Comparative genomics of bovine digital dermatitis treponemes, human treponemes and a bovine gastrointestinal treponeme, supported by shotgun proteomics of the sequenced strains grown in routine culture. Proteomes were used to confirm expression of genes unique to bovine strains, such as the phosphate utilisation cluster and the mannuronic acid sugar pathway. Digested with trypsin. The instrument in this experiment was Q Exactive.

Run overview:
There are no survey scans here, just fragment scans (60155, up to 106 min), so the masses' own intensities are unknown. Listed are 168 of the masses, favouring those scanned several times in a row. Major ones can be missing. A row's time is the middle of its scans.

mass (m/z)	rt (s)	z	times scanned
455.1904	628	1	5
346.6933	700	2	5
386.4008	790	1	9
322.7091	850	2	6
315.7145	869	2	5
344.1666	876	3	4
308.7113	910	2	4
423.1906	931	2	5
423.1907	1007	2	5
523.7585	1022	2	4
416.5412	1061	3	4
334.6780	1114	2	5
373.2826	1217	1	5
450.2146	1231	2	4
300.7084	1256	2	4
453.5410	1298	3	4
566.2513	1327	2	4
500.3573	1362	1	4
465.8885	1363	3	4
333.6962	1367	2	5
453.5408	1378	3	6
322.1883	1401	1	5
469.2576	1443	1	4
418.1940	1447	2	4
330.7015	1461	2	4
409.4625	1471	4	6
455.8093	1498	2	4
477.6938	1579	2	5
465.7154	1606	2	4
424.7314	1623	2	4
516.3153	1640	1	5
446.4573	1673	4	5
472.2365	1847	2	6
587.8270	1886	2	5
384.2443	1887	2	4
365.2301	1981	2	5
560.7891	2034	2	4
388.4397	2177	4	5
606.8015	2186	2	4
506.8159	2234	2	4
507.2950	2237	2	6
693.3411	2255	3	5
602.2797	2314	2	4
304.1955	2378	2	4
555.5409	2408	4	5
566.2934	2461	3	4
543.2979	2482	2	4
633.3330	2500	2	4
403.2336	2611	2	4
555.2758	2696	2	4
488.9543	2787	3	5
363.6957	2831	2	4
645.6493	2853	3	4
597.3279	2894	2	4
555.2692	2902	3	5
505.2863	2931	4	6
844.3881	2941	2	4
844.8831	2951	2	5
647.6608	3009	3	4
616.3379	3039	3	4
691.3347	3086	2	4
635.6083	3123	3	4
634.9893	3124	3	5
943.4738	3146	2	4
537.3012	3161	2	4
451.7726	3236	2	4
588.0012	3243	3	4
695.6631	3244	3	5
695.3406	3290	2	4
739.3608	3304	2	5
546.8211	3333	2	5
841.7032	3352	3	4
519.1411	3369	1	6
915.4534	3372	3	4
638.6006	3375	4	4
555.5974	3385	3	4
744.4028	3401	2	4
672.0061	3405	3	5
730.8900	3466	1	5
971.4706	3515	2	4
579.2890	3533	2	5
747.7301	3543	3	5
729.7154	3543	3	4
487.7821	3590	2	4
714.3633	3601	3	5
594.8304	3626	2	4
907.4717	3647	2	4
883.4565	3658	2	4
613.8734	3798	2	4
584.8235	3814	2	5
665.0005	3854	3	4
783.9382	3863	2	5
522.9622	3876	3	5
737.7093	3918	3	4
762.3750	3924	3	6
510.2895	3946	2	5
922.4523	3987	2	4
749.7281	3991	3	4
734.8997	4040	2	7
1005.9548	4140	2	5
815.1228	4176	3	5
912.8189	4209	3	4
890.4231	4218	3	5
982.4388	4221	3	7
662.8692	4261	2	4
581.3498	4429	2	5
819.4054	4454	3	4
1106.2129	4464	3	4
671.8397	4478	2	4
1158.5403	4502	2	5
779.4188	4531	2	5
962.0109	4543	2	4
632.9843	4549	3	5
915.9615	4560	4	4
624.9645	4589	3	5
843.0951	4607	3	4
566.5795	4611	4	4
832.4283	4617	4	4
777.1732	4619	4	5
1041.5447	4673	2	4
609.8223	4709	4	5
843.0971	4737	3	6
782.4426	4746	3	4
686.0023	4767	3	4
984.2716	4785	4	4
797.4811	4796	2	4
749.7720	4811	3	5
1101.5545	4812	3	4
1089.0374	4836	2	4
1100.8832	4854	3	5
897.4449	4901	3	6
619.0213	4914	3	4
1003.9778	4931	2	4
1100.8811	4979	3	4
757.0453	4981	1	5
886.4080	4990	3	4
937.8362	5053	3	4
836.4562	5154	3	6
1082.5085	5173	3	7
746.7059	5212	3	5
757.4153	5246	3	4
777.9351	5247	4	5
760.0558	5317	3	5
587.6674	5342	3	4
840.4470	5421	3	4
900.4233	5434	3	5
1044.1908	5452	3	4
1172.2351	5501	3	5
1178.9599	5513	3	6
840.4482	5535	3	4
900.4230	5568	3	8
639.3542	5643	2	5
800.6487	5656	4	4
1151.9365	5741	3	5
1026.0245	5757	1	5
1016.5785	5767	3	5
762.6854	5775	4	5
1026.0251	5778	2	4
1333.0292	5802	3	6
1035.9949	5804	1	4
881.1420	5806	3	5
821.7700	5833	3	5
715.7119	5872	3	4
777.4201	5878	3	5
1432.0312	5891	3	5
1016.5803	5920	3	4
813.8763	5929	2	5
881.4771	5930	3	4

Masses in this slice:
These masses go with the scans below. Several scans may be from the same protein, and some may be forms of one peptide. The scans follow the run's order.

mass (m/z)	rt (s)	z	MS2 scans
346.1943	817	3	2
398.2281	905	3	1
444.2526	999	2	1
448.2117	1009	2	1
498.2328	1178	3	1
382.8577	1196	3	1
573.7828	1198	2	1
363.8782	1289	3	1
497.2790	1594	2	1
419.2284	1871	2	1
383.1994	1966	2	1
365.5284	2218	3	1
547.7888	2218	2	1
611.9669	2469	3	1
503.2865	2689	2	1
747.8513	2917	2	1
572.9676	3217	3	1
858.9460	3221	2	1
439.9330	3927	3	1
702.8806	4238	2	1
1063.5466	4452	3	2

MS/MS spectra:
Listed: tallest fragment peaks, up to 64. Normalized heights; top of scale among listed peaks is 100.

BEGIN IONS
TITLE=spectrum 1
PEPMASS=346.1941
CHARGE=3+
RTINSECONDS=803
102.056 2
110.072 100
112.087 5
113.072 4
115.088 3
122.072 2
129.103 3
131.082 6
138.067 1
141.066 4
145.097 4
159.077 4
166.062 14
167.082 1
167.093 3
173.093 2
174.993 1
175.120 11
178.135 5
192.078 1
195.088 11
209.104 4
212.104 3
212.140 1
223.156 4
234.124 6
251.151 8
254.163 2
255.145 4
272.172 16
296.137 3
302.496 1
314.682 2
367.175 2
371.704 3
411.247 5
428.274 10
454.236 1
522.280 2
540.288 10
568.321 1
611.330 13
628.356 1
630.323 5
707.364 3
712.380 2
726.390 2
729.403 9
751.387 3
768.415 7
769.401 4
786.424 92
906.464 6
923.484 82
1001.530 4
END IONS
Annotated peaks:
imm. E	102.06
imm. H	110.07
imm. R-17	112.09
internal-GT-28	131.08
internal-GT-18	141.07
internal-TA-28	145.10
internal-GT	159.08
internal-HG-28	167.09
internal-TA	173.09
y1	175.12
internal-HG	195.09
a2	223.16
b2	251.15
y2-18	254.16
y2-17	255.15
y2	272.17
internal-HGT	296.14
y5^2	314.68
internal-HGTA	367.18
y3-17	411.25
y3	428.27
y4-17	540.29
y5-17	611.33
y5	628.36
y6-17	712.38
y6	729.40
y7-18	768.42
y7-17	769.40
y7	786.42
y8-17	906.46
y8	923.48
Top hit: IHGTAERPR [0.99]

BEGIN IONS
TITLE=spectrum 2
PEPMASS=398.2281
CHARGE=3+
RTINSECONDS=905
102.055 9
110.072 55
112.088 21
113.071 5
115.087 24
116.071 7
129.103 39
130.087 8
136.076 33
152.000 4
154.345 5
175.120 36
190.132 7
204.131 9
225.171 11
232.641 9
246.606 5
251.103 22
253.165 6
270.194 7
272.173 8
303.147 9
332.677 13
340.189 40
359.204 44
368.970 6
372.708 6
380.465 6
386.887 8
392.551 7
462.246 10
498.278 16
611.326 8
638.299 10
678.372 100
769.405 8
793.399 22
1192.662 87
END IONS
Annotated peaks:
imm. E	102.06
imm. H	110.07
imm. R-17	112.09
y1	175.12
b3^2	204.13
b4^2	232.64
b2-17	253.17
b2	270.19
y2	272.17
prec-17^3	392.55
y8^2	462.25
y5-17	611.33
y7-17	769.41
Top hit: RIHGTAERPR [0.99]

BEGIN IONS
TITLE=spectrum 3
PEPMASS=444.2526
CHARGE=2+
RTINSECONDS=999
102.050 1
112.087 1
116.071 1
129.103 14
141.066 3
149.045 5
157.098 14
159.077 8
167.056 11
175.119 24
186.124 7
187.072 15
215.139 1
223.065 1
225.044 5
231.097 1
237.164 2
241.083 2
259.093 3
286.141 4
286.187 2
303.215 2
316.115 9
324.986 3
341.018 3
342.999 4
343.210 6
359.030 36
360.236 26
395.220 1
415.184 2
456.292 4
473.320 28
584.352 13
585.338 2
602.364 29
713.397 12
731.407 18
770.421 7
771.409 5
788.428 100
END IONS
Annotated peaks:
imm. R-17	112.09
a2	129.10
b2	157.10
internal-GE-28	159.08
y1	175.12
internal-GK	186.12
internal-GE	187.07
internal-EE-28	231.10
y4^2	237.16
internal-EE-18	241.08
internal-EE	259.09
b3	286.14
y2-17	286.19
y2	303.22
internal-GEE	316.12
y3-17	343.21
y3	360.24
b4	415.18
y4-17	456.29
y4	473.32
y5-18	584.35
y5-17	585.34
y5	602.36
y6-18	713.40
y6	731.41
y7-18	770.42
y7-17	771.41
y7	788.43
Top hit: VGEEIGKR [0.99]

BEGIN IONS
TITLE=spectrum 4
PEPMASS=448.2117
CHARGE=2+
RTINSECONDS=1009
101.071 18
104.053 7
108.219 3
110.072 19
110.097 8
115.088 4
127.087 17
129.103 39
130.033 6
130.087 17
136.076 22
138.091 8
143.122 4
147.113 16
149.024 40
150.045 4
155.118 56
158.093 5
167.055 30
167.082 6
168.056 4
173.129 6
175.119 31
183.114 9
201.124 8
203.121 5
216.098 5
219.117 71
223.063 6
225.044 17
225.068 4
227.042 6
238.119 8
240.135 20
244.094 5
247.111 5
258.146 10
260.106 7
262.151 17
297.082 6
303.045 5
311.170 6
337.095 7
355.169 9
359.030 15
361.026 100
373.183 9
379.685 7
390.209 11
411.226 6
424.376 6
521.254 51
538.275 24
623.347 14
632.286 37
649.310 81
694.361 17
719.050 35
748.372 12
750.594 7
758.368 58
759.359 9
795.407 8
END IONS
Annotated peaks:
imm. Q	101.07
imm. M	104.05
y1-17	158.09
y1	175.12
b2-64	183.11
a2	219.12
b2	247.11
y2	262.15
b3-64	311.17
y3-17	373.18
y3	390.21
y4	521.25
y5-17	632.29
y5	649.31
y6	748.37
Top hit: M(ox)VQMQSR [0.99]
Further peaks fit a co-eluting peptide: VTGVPEHR/2 at m/z 447.75, with b2 201.12, b3 258.15, y4 538.28, y6 694.36, y7 795.41

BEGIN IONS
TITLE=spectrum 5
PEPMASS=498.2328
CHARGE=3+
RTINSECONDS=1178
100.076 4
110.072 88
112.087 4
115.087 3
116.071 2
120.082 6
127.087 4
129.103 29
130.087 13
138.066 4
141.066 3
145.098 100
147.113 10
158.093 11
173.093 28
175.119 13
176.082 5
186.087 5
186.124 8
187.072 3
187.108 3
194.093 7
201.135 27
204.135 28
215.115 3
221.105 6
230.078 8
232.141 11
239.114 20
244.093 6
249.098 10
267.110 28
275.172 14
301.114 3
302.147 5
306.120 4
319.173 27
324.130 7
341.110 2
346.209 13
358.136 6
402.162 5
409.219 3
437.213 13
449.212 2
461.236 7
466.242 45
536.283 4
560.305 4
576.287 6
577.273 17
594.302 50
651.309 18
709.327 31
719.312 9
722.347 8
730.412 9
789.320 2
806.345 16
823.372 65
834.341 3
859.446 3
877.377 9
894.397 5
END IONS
Annotated peaks: no assignments
Top hit: unassigned
Seems to contain ions of: HEGIVDAAGK/2 at m/z 498.76, with y1 147.11, y2 204.14, b2 267.11, y3 275.17, b3 324.13, y4 346.21, b4 437.21, y5 461.24, b5 536.28, y6 560.31, b6 651.31, b7 722.35, y8 730.41

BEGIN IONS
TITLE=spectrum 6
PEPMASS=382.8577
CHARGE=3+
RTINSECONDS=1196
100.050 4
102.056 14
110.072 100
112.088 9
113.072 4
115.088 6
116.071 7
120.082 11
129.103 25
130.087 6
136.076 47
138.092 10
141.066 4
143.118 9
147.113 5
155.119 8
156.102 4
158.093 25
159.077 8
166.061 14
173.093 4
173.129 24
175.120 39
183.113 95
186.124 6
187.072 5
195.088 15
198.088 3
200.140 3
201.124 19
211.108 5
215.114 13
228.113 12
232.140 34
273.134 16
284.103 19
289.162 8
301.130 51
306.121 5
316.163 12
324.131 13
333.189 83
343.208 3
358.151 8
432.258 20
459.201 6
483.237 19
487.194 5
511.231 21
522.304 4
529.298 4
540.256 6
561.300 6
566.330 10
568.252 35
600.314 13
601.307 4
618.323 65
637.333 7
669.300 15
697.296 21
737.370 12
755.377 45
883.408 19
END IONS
Annotated peaks:
a1	102.06
imm. H	110.07
imm. R-17	112.09
imm. Y	136.08
internal-TG-18	141.07
y1-17	158.09
internal-TG	159.08
y1	175.12
internal-GE	187.07
internal-HG	195.09
a2	201.12
b2-18	211.11
y2-17	215.11
y2	232.14
internal-YH-28	273.13
internal-YH	301.13
internal-HGE-18	306.12
y3-17	316.16
internal-HGE	324.13
y3	333.19
b6^2	358.15
y4	432.26
internal-YHGE	487.19
b4-18	511.23
y5	561.30
b5-18	568.25
y6-18	600.31
y6	618.32
b6-18	697.30
y7-18	737.37
y7	755.38
Top hit: EVYHGEVTGR [0.99]

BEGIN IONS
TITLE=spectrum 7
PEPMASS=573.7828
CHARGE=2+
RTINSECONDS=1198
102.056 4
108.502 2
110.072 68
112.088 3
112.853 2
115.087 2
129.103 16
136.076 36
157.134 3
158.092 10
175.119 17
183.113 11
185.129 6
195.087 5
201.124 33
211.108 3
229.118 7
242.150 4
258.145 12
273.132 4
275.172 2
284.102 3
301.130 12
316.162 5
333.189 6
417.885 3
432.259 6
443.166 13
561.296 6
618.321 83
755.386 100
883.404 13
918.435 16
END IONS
The same neutral mass as scan 6, in a different charge state and at about the same time. Recurring here: scan 6's y1, y3, y4, y5, y6 and y7.
Annotated peaks:
a1	102.06
imm. H	110.07
imm. R-17	112.09
imm. Y	136.08
y1-17	158.09
y1	175.12
internal-HG	195.09
a2	201.12
b2-18	211.11
b2	229.12
internal-VTG	258.15
internal-YH	301.13
y3-17	316.16
y3	333.19
y4	432.26
y5	561.30
y6	618.32
y7	755.39
y8	918.44
Top hit: EVYHGEVTGR [0.99]

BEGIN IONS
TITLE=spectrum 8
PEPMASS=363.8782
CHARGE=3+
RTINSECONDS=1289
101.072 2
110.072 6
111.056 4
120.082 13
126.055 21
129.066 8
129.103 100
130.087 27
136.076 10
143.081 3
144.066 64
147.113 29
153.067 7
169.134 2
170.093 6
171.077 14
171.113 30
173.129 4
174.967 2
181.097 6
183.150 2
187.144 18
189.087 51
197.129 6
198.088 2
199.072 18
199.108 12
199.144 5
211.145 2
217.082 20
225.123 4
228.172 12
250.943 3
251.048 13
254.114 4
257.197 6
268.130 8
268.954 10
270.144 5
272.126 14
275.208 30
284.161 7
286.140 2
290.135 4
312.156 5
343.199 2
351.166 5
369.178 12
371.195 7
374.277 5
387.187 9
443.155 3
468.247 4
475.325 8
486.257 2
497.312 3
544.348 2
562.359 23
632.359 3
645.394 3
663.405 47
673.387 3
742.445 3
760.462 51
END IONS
Annotated peaks:
y1-18	129.10
y1-17	130.09
y1	147.11
a2	189.09
b2-18	199.07
b2	217.08
y2-18	257.20
internal-PTS-18	268.13
internal-TST-18	272.13
y2	275.21
internal-PTS	286.14
internal-TST	290.14
b3-18	312.16
y3	374.28
internal-PTST	387.19
y4	475.33
internal-PTSTV	486.26
y5-18	544.35
y5	562.36
y6-18	645.39
y6	663.41
y7-18	742.45
y7	760.46
Top hit: DTLPTSTVKK [0.99]

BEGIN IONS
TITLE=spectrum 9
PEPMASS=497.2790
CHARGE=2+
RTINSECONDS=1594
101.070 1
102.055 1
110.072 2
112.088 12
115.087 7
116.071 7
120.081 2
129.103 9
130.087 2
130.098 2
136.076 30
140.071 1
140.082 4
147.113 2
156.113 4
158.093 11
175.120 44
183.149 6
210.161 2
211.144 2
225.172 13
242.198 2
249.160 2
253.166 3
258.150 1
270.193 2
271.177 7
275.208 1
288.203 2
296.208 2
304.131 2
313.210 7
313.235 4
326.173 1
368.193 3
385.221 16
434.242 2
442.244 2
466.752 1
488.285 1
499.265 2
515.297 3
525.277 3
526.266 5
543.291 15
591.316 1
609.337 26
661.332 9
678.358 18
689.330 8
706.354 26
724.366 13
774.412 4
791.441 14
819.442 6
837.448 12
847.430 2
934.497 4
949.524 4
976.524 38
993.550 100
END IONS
Annotated peaks:
imm. R-17	112.09
imm. Y	136.08
y1-17	158.09
y1	175.12
a2	242.20
b2-17	253.17
b2	270.19
y2-17	271.18
y2	288.20
b3-17	368.19
b3	385.22
y3-17	434.24
b4	442.24
a5	515.30
b5-18	525.28
b5-17	526.27
b5	543.29
y5	609.34
a6	678.36
b6-17	689.33
b6	706.35
y6	724.37
a7	791.44
b7	819.44
y7	837.45
prec	993.55
Top hit: RLDGTYIR [0.99]

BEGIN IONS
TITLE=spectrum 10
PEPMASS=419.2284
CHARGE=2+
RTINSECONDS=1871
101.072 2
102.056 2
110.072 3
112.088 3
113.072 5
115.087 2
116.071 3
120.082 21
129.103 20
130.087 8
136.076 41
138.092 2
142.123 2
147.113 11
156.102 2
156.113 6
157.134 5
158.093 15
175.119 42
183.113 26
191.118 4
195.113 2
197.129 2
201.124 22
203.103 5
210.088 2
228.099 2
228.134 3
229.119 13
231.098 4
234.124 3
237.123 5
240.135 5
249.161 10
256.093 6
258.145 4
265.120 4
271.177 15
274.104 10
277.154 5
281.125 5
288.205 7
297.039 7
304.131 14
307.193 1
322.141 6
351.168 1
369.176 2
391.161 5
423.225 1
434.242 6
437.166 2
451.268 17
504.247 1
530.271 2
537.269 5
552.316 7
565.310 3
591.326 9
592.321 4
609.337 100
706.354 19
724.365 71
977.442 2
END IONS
Against scan 9, the neutral mass is about 156.10 Da lighter. The peaks in common include that scan's y1, y2, y5 and y6. Moved by the same mass: scan 9's b3 to 229.12 (b2 here).
Annotated peaks:
imm. R-17	112.09
imm. Y	136.08
y1-17	158.09
y1	175.12
a2	201.12
b2	229.12
internal-TY-28	237.12
internal-YI-28	249.16
internal-DGT-18	256.09
a3	258.15
internal-TY	265.12
y2-17	271.18
internal-DGT	274.10
internal-YI	277.15
y2	288.21
internal-GTY-18	304.13
internal-GTY	322.14
b4-18	369.18
y3-17	434.24
internal-DGTY	437.17
y3	451.27
y4	552.32
y5-18	591.33
y5	609.34
y6-18	706.35
y6	724.37
Top hit: LDGTYIR [0.99]

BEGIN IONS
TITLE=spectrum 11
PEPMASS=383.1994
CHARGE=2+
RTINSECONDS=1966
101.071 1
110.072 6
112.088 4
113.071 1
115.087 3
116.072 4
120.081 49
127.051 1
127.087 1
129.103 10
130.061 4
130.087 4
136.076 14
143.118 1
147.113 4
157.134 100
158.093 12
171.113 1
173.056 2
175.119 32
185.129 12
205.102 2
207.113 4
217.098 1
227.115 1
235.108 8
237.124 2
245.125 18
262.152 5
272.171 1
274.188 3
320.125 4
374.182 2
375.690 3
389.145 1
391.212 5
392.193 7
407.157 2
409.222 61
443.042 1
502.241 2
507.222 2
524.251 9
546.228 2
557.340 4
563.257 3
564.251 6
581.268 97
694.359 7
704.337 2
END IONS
Annotated peaks:
imm. R-17	112.09
imm. F	120.08
internal-LG-28	143.12
a2	157.13
y1-17	158.09
internal-LG	171.11
internal-GD	173.06
y1	175.12
b2	185.13
internal-FS-28	207.11
internal-FS-18	217.10
internal-FS	235.11
y2-17	245.13
y2	262.15
internal-GDF	320.13
y3-18	391.21
y3-17	392.19
internal-GDFS	407.16
y3	409.22
y4-17	507.22
y4	524.25
y5-18	563.26
y5-17	564.25
y5	581.27
y6	694.36
Top hit: ALGDFSR [0.99]

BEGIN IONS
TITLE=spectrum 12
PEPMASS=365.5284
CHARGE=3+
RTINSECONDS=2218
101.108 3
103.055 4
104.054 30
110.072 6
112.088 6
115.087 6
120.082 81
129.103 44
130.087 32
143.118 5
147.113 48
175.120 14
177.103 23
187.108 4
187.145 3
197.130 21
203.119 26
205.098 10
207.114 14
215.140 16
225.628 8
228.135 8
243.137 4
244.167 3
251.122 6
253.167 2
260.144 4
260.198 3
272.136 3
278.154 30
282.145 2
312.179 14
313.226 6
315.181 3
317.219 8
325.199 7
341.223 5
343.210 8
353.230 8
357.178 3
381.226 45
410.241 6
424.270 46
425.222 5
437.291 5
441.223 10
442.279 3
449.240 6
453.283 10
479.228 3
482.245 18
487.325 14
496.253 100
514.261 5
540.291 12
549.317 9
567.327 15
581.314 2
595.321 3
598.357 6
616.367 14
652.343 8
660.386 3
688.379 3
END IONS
Annotated peaks:
imm. K	101.11
imm. M	104.05
imm. R-17	112.09
imm. F	120.08
y1-18	129.10
y1-17	130.09
y1	147.11
internal-GF-28	177.10
internal-GF	205.10
a2	215.14
b2	243.14
y2-18	260.14
internal-RD	272.14
y2	278.15
b3-18	381.23
y3	425.22
y4	482.25
b4-18	496.25
b4	514.26
y5	581.31
b5-18	595.32
b6-18	652.34
Top hit: ELRDVGFMK [0.99]

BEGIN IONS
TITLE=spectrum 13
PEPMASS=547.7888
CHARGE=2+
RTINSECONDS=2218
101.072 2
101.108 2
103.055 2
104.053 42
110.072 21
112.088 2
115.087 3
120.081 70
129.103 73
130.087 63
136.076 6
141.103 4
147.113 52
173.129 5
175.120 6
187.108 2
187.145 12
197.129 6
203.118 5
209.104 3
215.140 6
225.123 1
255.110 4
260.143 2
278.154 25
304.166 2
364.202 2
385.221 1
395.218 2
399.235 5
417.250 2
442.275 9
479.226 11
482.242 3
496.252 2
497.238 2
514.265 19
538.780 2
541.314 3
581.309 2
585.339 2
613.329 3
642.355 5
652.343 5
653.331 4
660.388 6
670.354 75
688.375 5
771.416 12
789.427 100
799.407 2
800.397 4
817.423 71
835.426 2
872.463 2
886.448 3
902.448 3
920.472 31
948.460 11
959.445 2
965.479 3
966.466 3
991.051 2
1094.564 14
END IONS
The same neutral mass as scan 12, at another charge and at about the same time. Recurring here: scan 12's b4, y1, y2, y4 and y5.
Annotated peaks:
imm. K	101.11
imm. M	104.05
imm. R-17	112.09
imm. F	120.08
y1-18	129.10
y1-17	130.09
y1	147.11
a2	215.14
b2-18	225.12
y2-18	260.14
y2	278.15
internal-VGF	304.17
internal-LRD	385.22
b3	399.24
y4	482.24
b4-18	496.25
b4-17	497.24
b4	514.27
prec-18^2	538.78
y5	581.31
a5	585.34
b5	613.33
a6	642.36
b6-18	652.34
b6-17	653.33
b6	670.35
a7	789.43
b7-18	799.41
b7-17	800.40
b7	817.42
a8	920.47
b8	948.46
prec	1094.56
Top hit: ELRDVGFMK [0.99]

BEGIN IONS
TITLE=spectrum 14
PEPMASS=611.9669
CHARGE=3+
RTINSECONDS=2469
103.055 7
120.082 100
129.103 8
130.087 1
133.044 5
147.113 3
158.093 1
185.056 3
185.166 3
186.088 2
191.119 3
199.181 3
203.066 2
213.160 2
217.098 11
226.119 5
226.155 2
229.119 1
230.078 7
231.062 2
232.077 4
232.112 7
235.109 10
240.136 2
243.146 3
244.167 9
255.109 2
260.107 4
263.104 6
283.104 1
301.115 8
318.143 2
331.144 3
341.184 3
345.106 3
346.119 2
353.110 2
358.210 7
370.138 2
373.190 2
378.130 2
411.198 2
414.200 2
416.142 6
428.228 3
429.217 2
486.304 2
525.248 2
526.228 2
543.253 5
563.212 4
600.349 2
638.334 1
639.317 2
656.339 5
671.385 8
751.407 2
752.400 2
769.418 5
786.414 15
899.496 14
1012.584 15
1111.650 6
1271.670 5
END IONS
Annotated peaks:
imm. F	120.08
y1-18	129.10
y1-17	130.09
imm. C(cam)	133.04
y1	147.11
internal-NA-28	158.09
internal-VL-28	185.17
internal-NA	186.09
internal-DD-28	203.07
internal-VL	213.16
y2-18	226.16
internal-ID	229.12
internal-DN	230.08
internal-DD	231.06
internal-AC(cam)	232.08
internal-C(cam)V-28	232.11
a2	235.11
internal-NK	243.15
y2	244.17
internal-C(cam)V	260.11
b2	263.10
internal-DNA	301.12
internal-AC(cam)V	331.14
y3-17	341.18
internal-DDN	345.11
internal-NAC(cam)	346.12
y3	358.21
internal-C(cam)VL	373.19
b3	378.13
internal-IDAN	414.20
internal-DDNA	416.14
internal-ANKN	428.23
y4	486.30
b5	563.21
y5	600.35
y6	671.39
y7	786.41
y8	899.50
y9	1012.58
y10	1111.65
y11	1271.67
Top hit: FDDNAC(cam)VLIDANKNPK [0.99]

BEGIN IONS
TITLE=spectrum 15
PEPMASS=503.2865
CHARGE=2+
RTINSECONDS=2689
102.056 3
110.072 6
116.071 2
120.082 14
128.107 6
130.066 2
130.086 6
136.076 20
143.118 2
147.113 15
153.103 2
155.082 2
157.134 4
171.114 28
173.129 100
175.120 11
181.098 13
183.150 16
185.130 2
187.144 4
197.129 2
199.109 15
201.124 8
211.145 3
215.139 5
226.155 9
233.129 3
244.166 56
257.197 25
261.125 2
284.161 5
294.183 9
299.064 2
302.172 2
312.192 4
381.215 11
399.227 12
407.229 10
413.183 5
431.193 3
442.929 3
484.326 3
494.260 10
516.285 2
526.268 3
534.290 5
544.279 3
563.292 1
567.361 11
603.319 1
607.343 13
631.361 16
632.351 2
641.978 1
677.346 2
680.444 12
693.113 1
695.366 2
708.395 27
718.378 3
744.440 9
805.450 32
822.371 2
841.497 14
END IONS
Annotated peaks:
y1-17	130.09
imm. Y	136.08
y1	147.11
internal-PT-28	171.11
a2	173.13
internal-PT-18	181.10
internal-LP-28	183.15
internal-TL-28	187.14
internal-TL-18	197.13
internal-PT	199.11
b2	201.12
internal-LP	211.15
internal-TL	215.14
y2-18	226.16
internal-YP-28	233.13
y2	244.17
internal-YP	261.13
internal-TLS-18	284.16
internal-LPT-18	294.18
internal-TLS	302.17
internal-LPT	312.19
b4-18	381.22
b4	399.23
y3	407.23
y4	494.26
y5	607.34
y6	708.40
y7	805.45
Top hit: SLPTLSYPK [0.99]

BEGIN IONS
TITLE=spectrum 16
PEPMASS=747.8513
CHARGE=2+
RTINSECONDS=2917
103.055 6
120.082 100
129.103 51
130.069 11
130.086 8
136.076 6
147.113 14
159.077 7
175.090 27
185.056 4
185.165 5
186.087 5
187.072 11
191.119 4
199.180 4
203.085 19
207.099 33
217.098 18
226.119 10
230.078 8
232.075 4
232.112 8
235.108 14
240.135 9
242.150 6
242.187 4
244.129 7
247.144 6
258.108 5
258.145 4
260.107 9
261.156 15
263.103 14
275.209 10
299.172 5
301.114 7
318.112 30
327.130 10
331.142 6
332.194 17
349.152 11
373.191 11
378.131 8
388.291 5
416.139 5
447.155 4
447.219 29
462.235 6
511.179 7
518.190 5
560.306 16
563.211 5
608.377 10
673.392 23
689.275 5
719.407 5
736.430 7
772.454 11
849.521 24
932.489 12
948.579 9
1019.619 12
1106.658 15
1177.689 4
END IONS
Compared with scan 14, the neutral mass is about 339.19 Da lighter. The peaks in common include that scan's b2, b3, b5 and y1. Moved by the same mass: that scan's y5 to 261.16 (y2 here), y6 to 332.19 (y3 here), y7 to 447.22 (y4 here), y8 to 560.31 (y5 here), y9 to 673.39 (y6 here).
Annotated peaks:
imm. F	120.08
y1-18	129.10
y1-17	130.09
y1	147.11
a2	235.11
y2-17	244.13
y2	261.16
b2	263.10
internal-DNA	301.11
internal-AC(cam)V	331.14
y3	332.19
internal-C(cam)VL	373.19
b3	378.13
internal-DDNA	416.14
y4	447.22
y5	560.31
b5	563.21
y6	673.39
y7	772.45
y8	932.49
Top hit: FDDNAC(cam)VLIDANK [0.99]
Further peaks fit a co-eluting peptide: MADASAVIQGYIKK/2 at m/z 747.90, with b2 203.09, y2 275.21, b3 318.11, y3 388.29, y5 608.38, y7 849.52, y10 1106.66, y11 1177.69

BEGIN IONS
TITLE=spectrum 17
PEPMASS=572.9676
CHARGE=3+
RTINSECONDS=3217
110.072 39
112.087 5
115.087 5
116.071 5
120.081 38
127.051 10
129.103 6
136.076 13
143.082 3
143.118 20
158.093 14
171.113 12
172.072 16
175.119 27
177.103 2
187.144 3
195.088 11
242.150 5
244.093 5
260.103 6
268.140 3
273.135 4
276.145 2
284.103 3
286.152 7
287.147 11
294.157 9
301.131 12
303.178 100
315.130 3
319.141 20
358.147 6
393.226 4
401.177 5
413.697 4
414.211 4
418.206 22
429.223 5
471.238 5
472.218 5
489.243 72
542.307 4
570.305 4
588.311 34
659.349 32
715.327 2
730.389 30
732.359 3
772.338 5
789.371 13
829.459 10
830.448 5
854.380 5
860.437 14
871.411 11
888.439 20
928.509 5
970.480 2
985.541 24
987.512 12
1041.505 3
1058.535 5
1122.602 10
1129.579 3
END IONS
Annotated peaks:
imm. H	110.07
imm. R-17	112.09
internal-AA-28	115.09
imm. F	120.08
imm. Y	136.08
internal-AA	143.08
internal-VA-28	143.12
y1-17	158.09
internal-VA	171.11
b2	172.07
y1	175.12
internal-HG	195.09
internal-VAA	242.15
internal-ADG	244.09
y3-17	286.15
internal-HGV	294.16
b3-18	301.13
y3	303.18
internal-ADGA	315.13
b3	319.14
internal-HGVV	393.23
y4-17	401.18
b4-18	414.21
y4	418.21
internal-LYHG	471.24
y5-17	472.22
y5	489.24
y6-18	570.31
y6	588.31
y7	659.35
b6-17	715.33
y8	730.39
b7-17	772.34
b7	789.37
y9	829.46
b8-17	871.41
b8	888.44
b9-17	970.48
y11	985.54
b9	987.51
b10	1058.54
y12	1122.60
b11	1129.58
Top hit: NGFLYHGVVAAVADGAR [0.99]

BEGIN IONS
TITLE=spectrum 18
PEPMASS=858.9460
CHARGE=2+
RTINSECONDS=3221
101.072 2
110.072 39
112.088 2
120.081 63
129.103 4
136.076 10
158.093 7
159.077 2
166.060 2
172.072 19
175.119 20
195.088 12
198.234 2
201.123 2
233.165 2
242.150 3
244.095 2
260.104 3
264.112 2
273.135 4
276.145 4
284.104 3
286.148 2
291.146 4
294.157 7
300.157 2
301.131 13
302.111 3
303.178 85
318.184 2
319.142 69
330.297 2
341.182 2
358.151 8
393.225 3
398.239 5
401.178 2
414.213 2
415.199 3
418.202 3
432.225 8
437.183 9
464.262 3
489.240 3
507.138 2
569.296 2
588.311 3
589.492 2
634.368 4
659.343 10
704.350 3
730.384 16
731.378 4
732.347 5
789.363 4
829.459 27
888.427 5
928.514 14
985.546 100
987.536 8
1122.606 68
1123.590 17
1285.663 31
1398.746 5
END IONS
The same neutral mass as scan 17, at another charge and at about the same time. Shared peaks include scan 17's y4, y5, y6, y7, y8, y9, y11 and y12.
Annotated peaks:
imm. H	110.07
imm. R-17	112.09
imm. F	120.08
imm. Y	136.08
y1-17	158.09
b2	172.07
y1	175.12
internal-HG	195.09
internal-VAA	242.15
internal-ADG	244.10
y3-17	286.15
a3	291.15
internal-HGV	294.16
b3-18	301.13
b3-17	302.11
y3	303.18
internal-GFL	318.18
b3	319.14
internal-YHG	358.15
internal-HGVV	393.23
y4-17	401.18
b4-18	414.21
b4-17	415.20
y4	418.20
b4	432.23
y5	489.24
y6	588.31
y7	659.34
a6	704.35
y8	730.38
b6	732.35
b7	789.36
y9	829.46
b8	888.43
y10	928.51
y11	985.55
y12	1122.61
y13	1285.66
y14	1398.75
Top hit: NGFLYHGVVAAVADGAR [0.99]

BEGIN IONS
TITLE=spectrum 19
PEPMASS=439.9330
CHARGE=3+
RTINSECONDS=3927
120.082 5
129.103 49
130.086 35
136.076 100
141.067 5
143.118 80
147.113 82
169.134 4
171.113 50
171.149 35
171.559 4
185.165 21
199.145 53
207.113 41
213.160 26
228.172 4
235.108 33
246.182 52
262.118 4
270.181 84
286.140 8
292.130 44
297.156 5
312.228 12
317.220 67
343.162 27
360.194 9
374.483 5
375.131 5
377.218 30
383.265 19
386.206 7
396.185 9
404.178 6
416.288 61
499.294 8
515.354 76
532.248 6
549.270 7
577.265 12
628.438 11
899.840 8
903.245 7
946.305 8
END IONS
Annotated peaks:
y1-18	129.10
y1-17	130.09
imm. Y	136.08
internal-GI-28	143.12
y1	147.11
internal-GI	171.11
internal-VV-28	171.15
internal-IV-28	185.17
internal-VV	199.15
a2	207.11
internal-IV	213.16
y2-18	228.17
b2	235.11
y2	246.18
internal-VVA	270.18
internal-IGD	286.14
b3	292.13
internal-IVV	312.23
y3	317.22
internal-GIGD	343.16
internal-IVVA	383.27
y4	416.29
y5	515.35
a6	549.27
b6	577.27
y6	628.44
Top hit: YAGIGDIIVVAVK [0.99]

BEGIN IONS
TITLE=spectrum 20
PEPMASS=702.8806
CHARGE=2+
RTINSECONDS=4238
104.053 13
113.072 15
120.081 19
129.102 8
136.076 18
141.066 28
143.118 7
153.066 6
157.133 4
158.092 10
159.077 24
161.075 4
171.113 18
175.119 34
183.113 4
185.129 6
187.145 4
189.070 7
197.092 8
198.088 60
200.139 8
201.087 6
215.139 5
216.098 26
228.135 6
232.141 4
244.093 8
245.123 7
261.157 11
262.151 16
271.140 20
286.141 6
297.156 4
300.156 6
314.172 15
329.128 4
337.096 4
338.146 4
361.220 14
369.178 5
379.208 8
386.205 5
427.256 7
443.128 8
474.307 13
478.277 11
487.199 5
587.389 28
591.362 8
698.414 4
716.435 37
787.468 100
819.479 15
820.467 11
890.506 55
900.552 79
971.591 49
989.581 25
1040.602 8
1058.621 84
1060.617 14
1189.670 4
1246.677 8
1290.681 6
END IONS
Annotated peaks:
imm. M	104.05
b2-18	141.07
internal-AL-28	157.13
y1-17	158.09
b2	159.08
internal-GM-28	161.08
y1	175.12
internal-AL	185.13
internal-GM	189.07
b3-18	198.09
internal-AE	201.09
b3	216.10
y2-17	245.12
y2	262.15
internal-LAE	314.17
b4-18	329.13
y3	361.22
internal-LAEL	427.26
y4	474.31
b6-18	487.20
y5	587.39
y6-18	698.41
y6	716.44
y7	787.47
y8	900.55
y9	971.59
y10-18	1040.60
y10	1058.62
y11	1189.67
y12	1246.68
Top hit: GTGMSALAELLVSR [0.99]

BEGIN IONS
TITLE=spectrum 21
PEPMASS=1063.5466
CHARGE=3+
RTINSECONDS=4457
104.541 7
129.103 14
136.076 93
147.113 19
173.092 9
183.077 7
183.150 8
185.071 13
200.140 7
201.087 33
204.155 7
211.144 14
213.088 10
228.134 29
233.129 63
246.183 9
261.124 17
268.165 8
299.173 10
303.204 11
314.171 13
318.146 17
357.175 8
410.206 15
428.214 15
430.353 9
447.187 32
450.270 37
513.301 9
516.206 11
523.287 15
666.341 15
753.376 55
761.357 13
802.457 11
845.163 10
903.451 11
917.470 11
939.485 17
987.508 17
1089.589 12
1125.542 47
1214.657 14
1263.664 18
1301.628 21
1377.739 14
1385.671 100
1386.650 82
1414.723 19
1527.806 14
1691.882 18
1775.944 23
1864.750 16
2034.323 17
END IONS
Annotated peaks:
y1-18	129.10
imm. Y	136.08
y1	147.11
a2	173.09
b2-18	183.08
internal-IP-28	183.15
internal-IN-28	200.14
b2	201.09
internal-IP	211.14
internal-PD	213.09
internal-IN	228.13
internal-PY-28	233.13
y2	246.18
internal-PY	261.12
internal-AIN	299.17
y3	303.20
b3	314.17
internal-PYG	318.15
b4-18	410.21
b4	428.21
internal-PYGE	447.19
y4	450.27
b5-18	523.29
y6	666.34
y7	753.38
y9	939.49
b10	1089.59
y11	1125.54
b12	1301.63
y13	1385.67
b13	1414.72
b14	1527.81
Top hit: EAINLAFSSRPDLIYIPYGESVSSEFGVK [0.99]

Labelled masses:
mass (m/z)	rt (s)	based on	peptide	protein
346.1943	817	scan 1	IHGTAERPR	rplR
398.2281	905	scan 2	RIHGTAERPR	rplR
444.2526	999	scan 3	VGEEIGKR	rplR
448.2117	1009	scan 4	M(ox)VQMQSR	rplN
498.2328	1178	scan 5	unassigned	-
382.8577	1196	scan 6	EVYHGEVTGR	murC
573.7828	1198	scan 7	EVYHGEVTGR	murC
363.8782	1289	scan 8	DTLPTSTVKK	rplN
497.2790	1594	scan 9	RLDGTYIR	rplN
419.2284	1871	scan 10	LDGTYIR	rplN
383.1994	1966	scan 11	ALGDFSR	murC
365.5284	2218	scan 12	ELRDVGFMK	rplN
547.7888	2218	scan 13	ELRDVGFMK	rplN
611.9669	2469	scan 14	FDDNAC(cam)VLIDANKNPK	rplN
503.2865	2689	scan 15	SLPTLSYPK	murC
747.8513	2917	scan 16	FDDNAC(cam)VLIDANK	rplN
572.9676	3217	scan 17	NGFLYHGVVAAVADGAR	rplR
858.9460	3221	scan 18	NGFLYHGVVAAVADGAR	rplR
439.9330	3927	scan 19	YAGIGDIIVVAVK	rplN
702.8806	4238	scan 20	GTGMSALAELLVSR	murC
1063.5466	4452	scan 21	EAINLAFSSRPDLIYIPYGESVSSEFGVK	murC

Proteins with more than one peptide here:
- Scans 1, 2, 3, 17 and 18: 4 peptides of Large ribosomal subunit protein uL18 (rplR, A0A0B7H2R4, Treponema phagedenis). These scans cover residues 22-31, 77-84 and 98-114 of its 120 residues.
- Scans 4, 8, 9, 10, 12, 13, 14, 16 and 19: 8 peptides of Large ribosomal subunit protein uL14 (rplN, A0A0B7H2R9, Treponema phagedenis). These scans cover residues 1-7, 32-54, 71-94 and 105-113 of its 122 residues.
- Scans 6, 7, 11, 15, 20 and 21: 5 peptides of UDP-N-acetylmuramate--L-alanine ligase (murC, A0AAE6M749, Treponema phagedenis). These scans cover residues 22-35, 98-113, 234-262 and 413-422 of its 479 residues.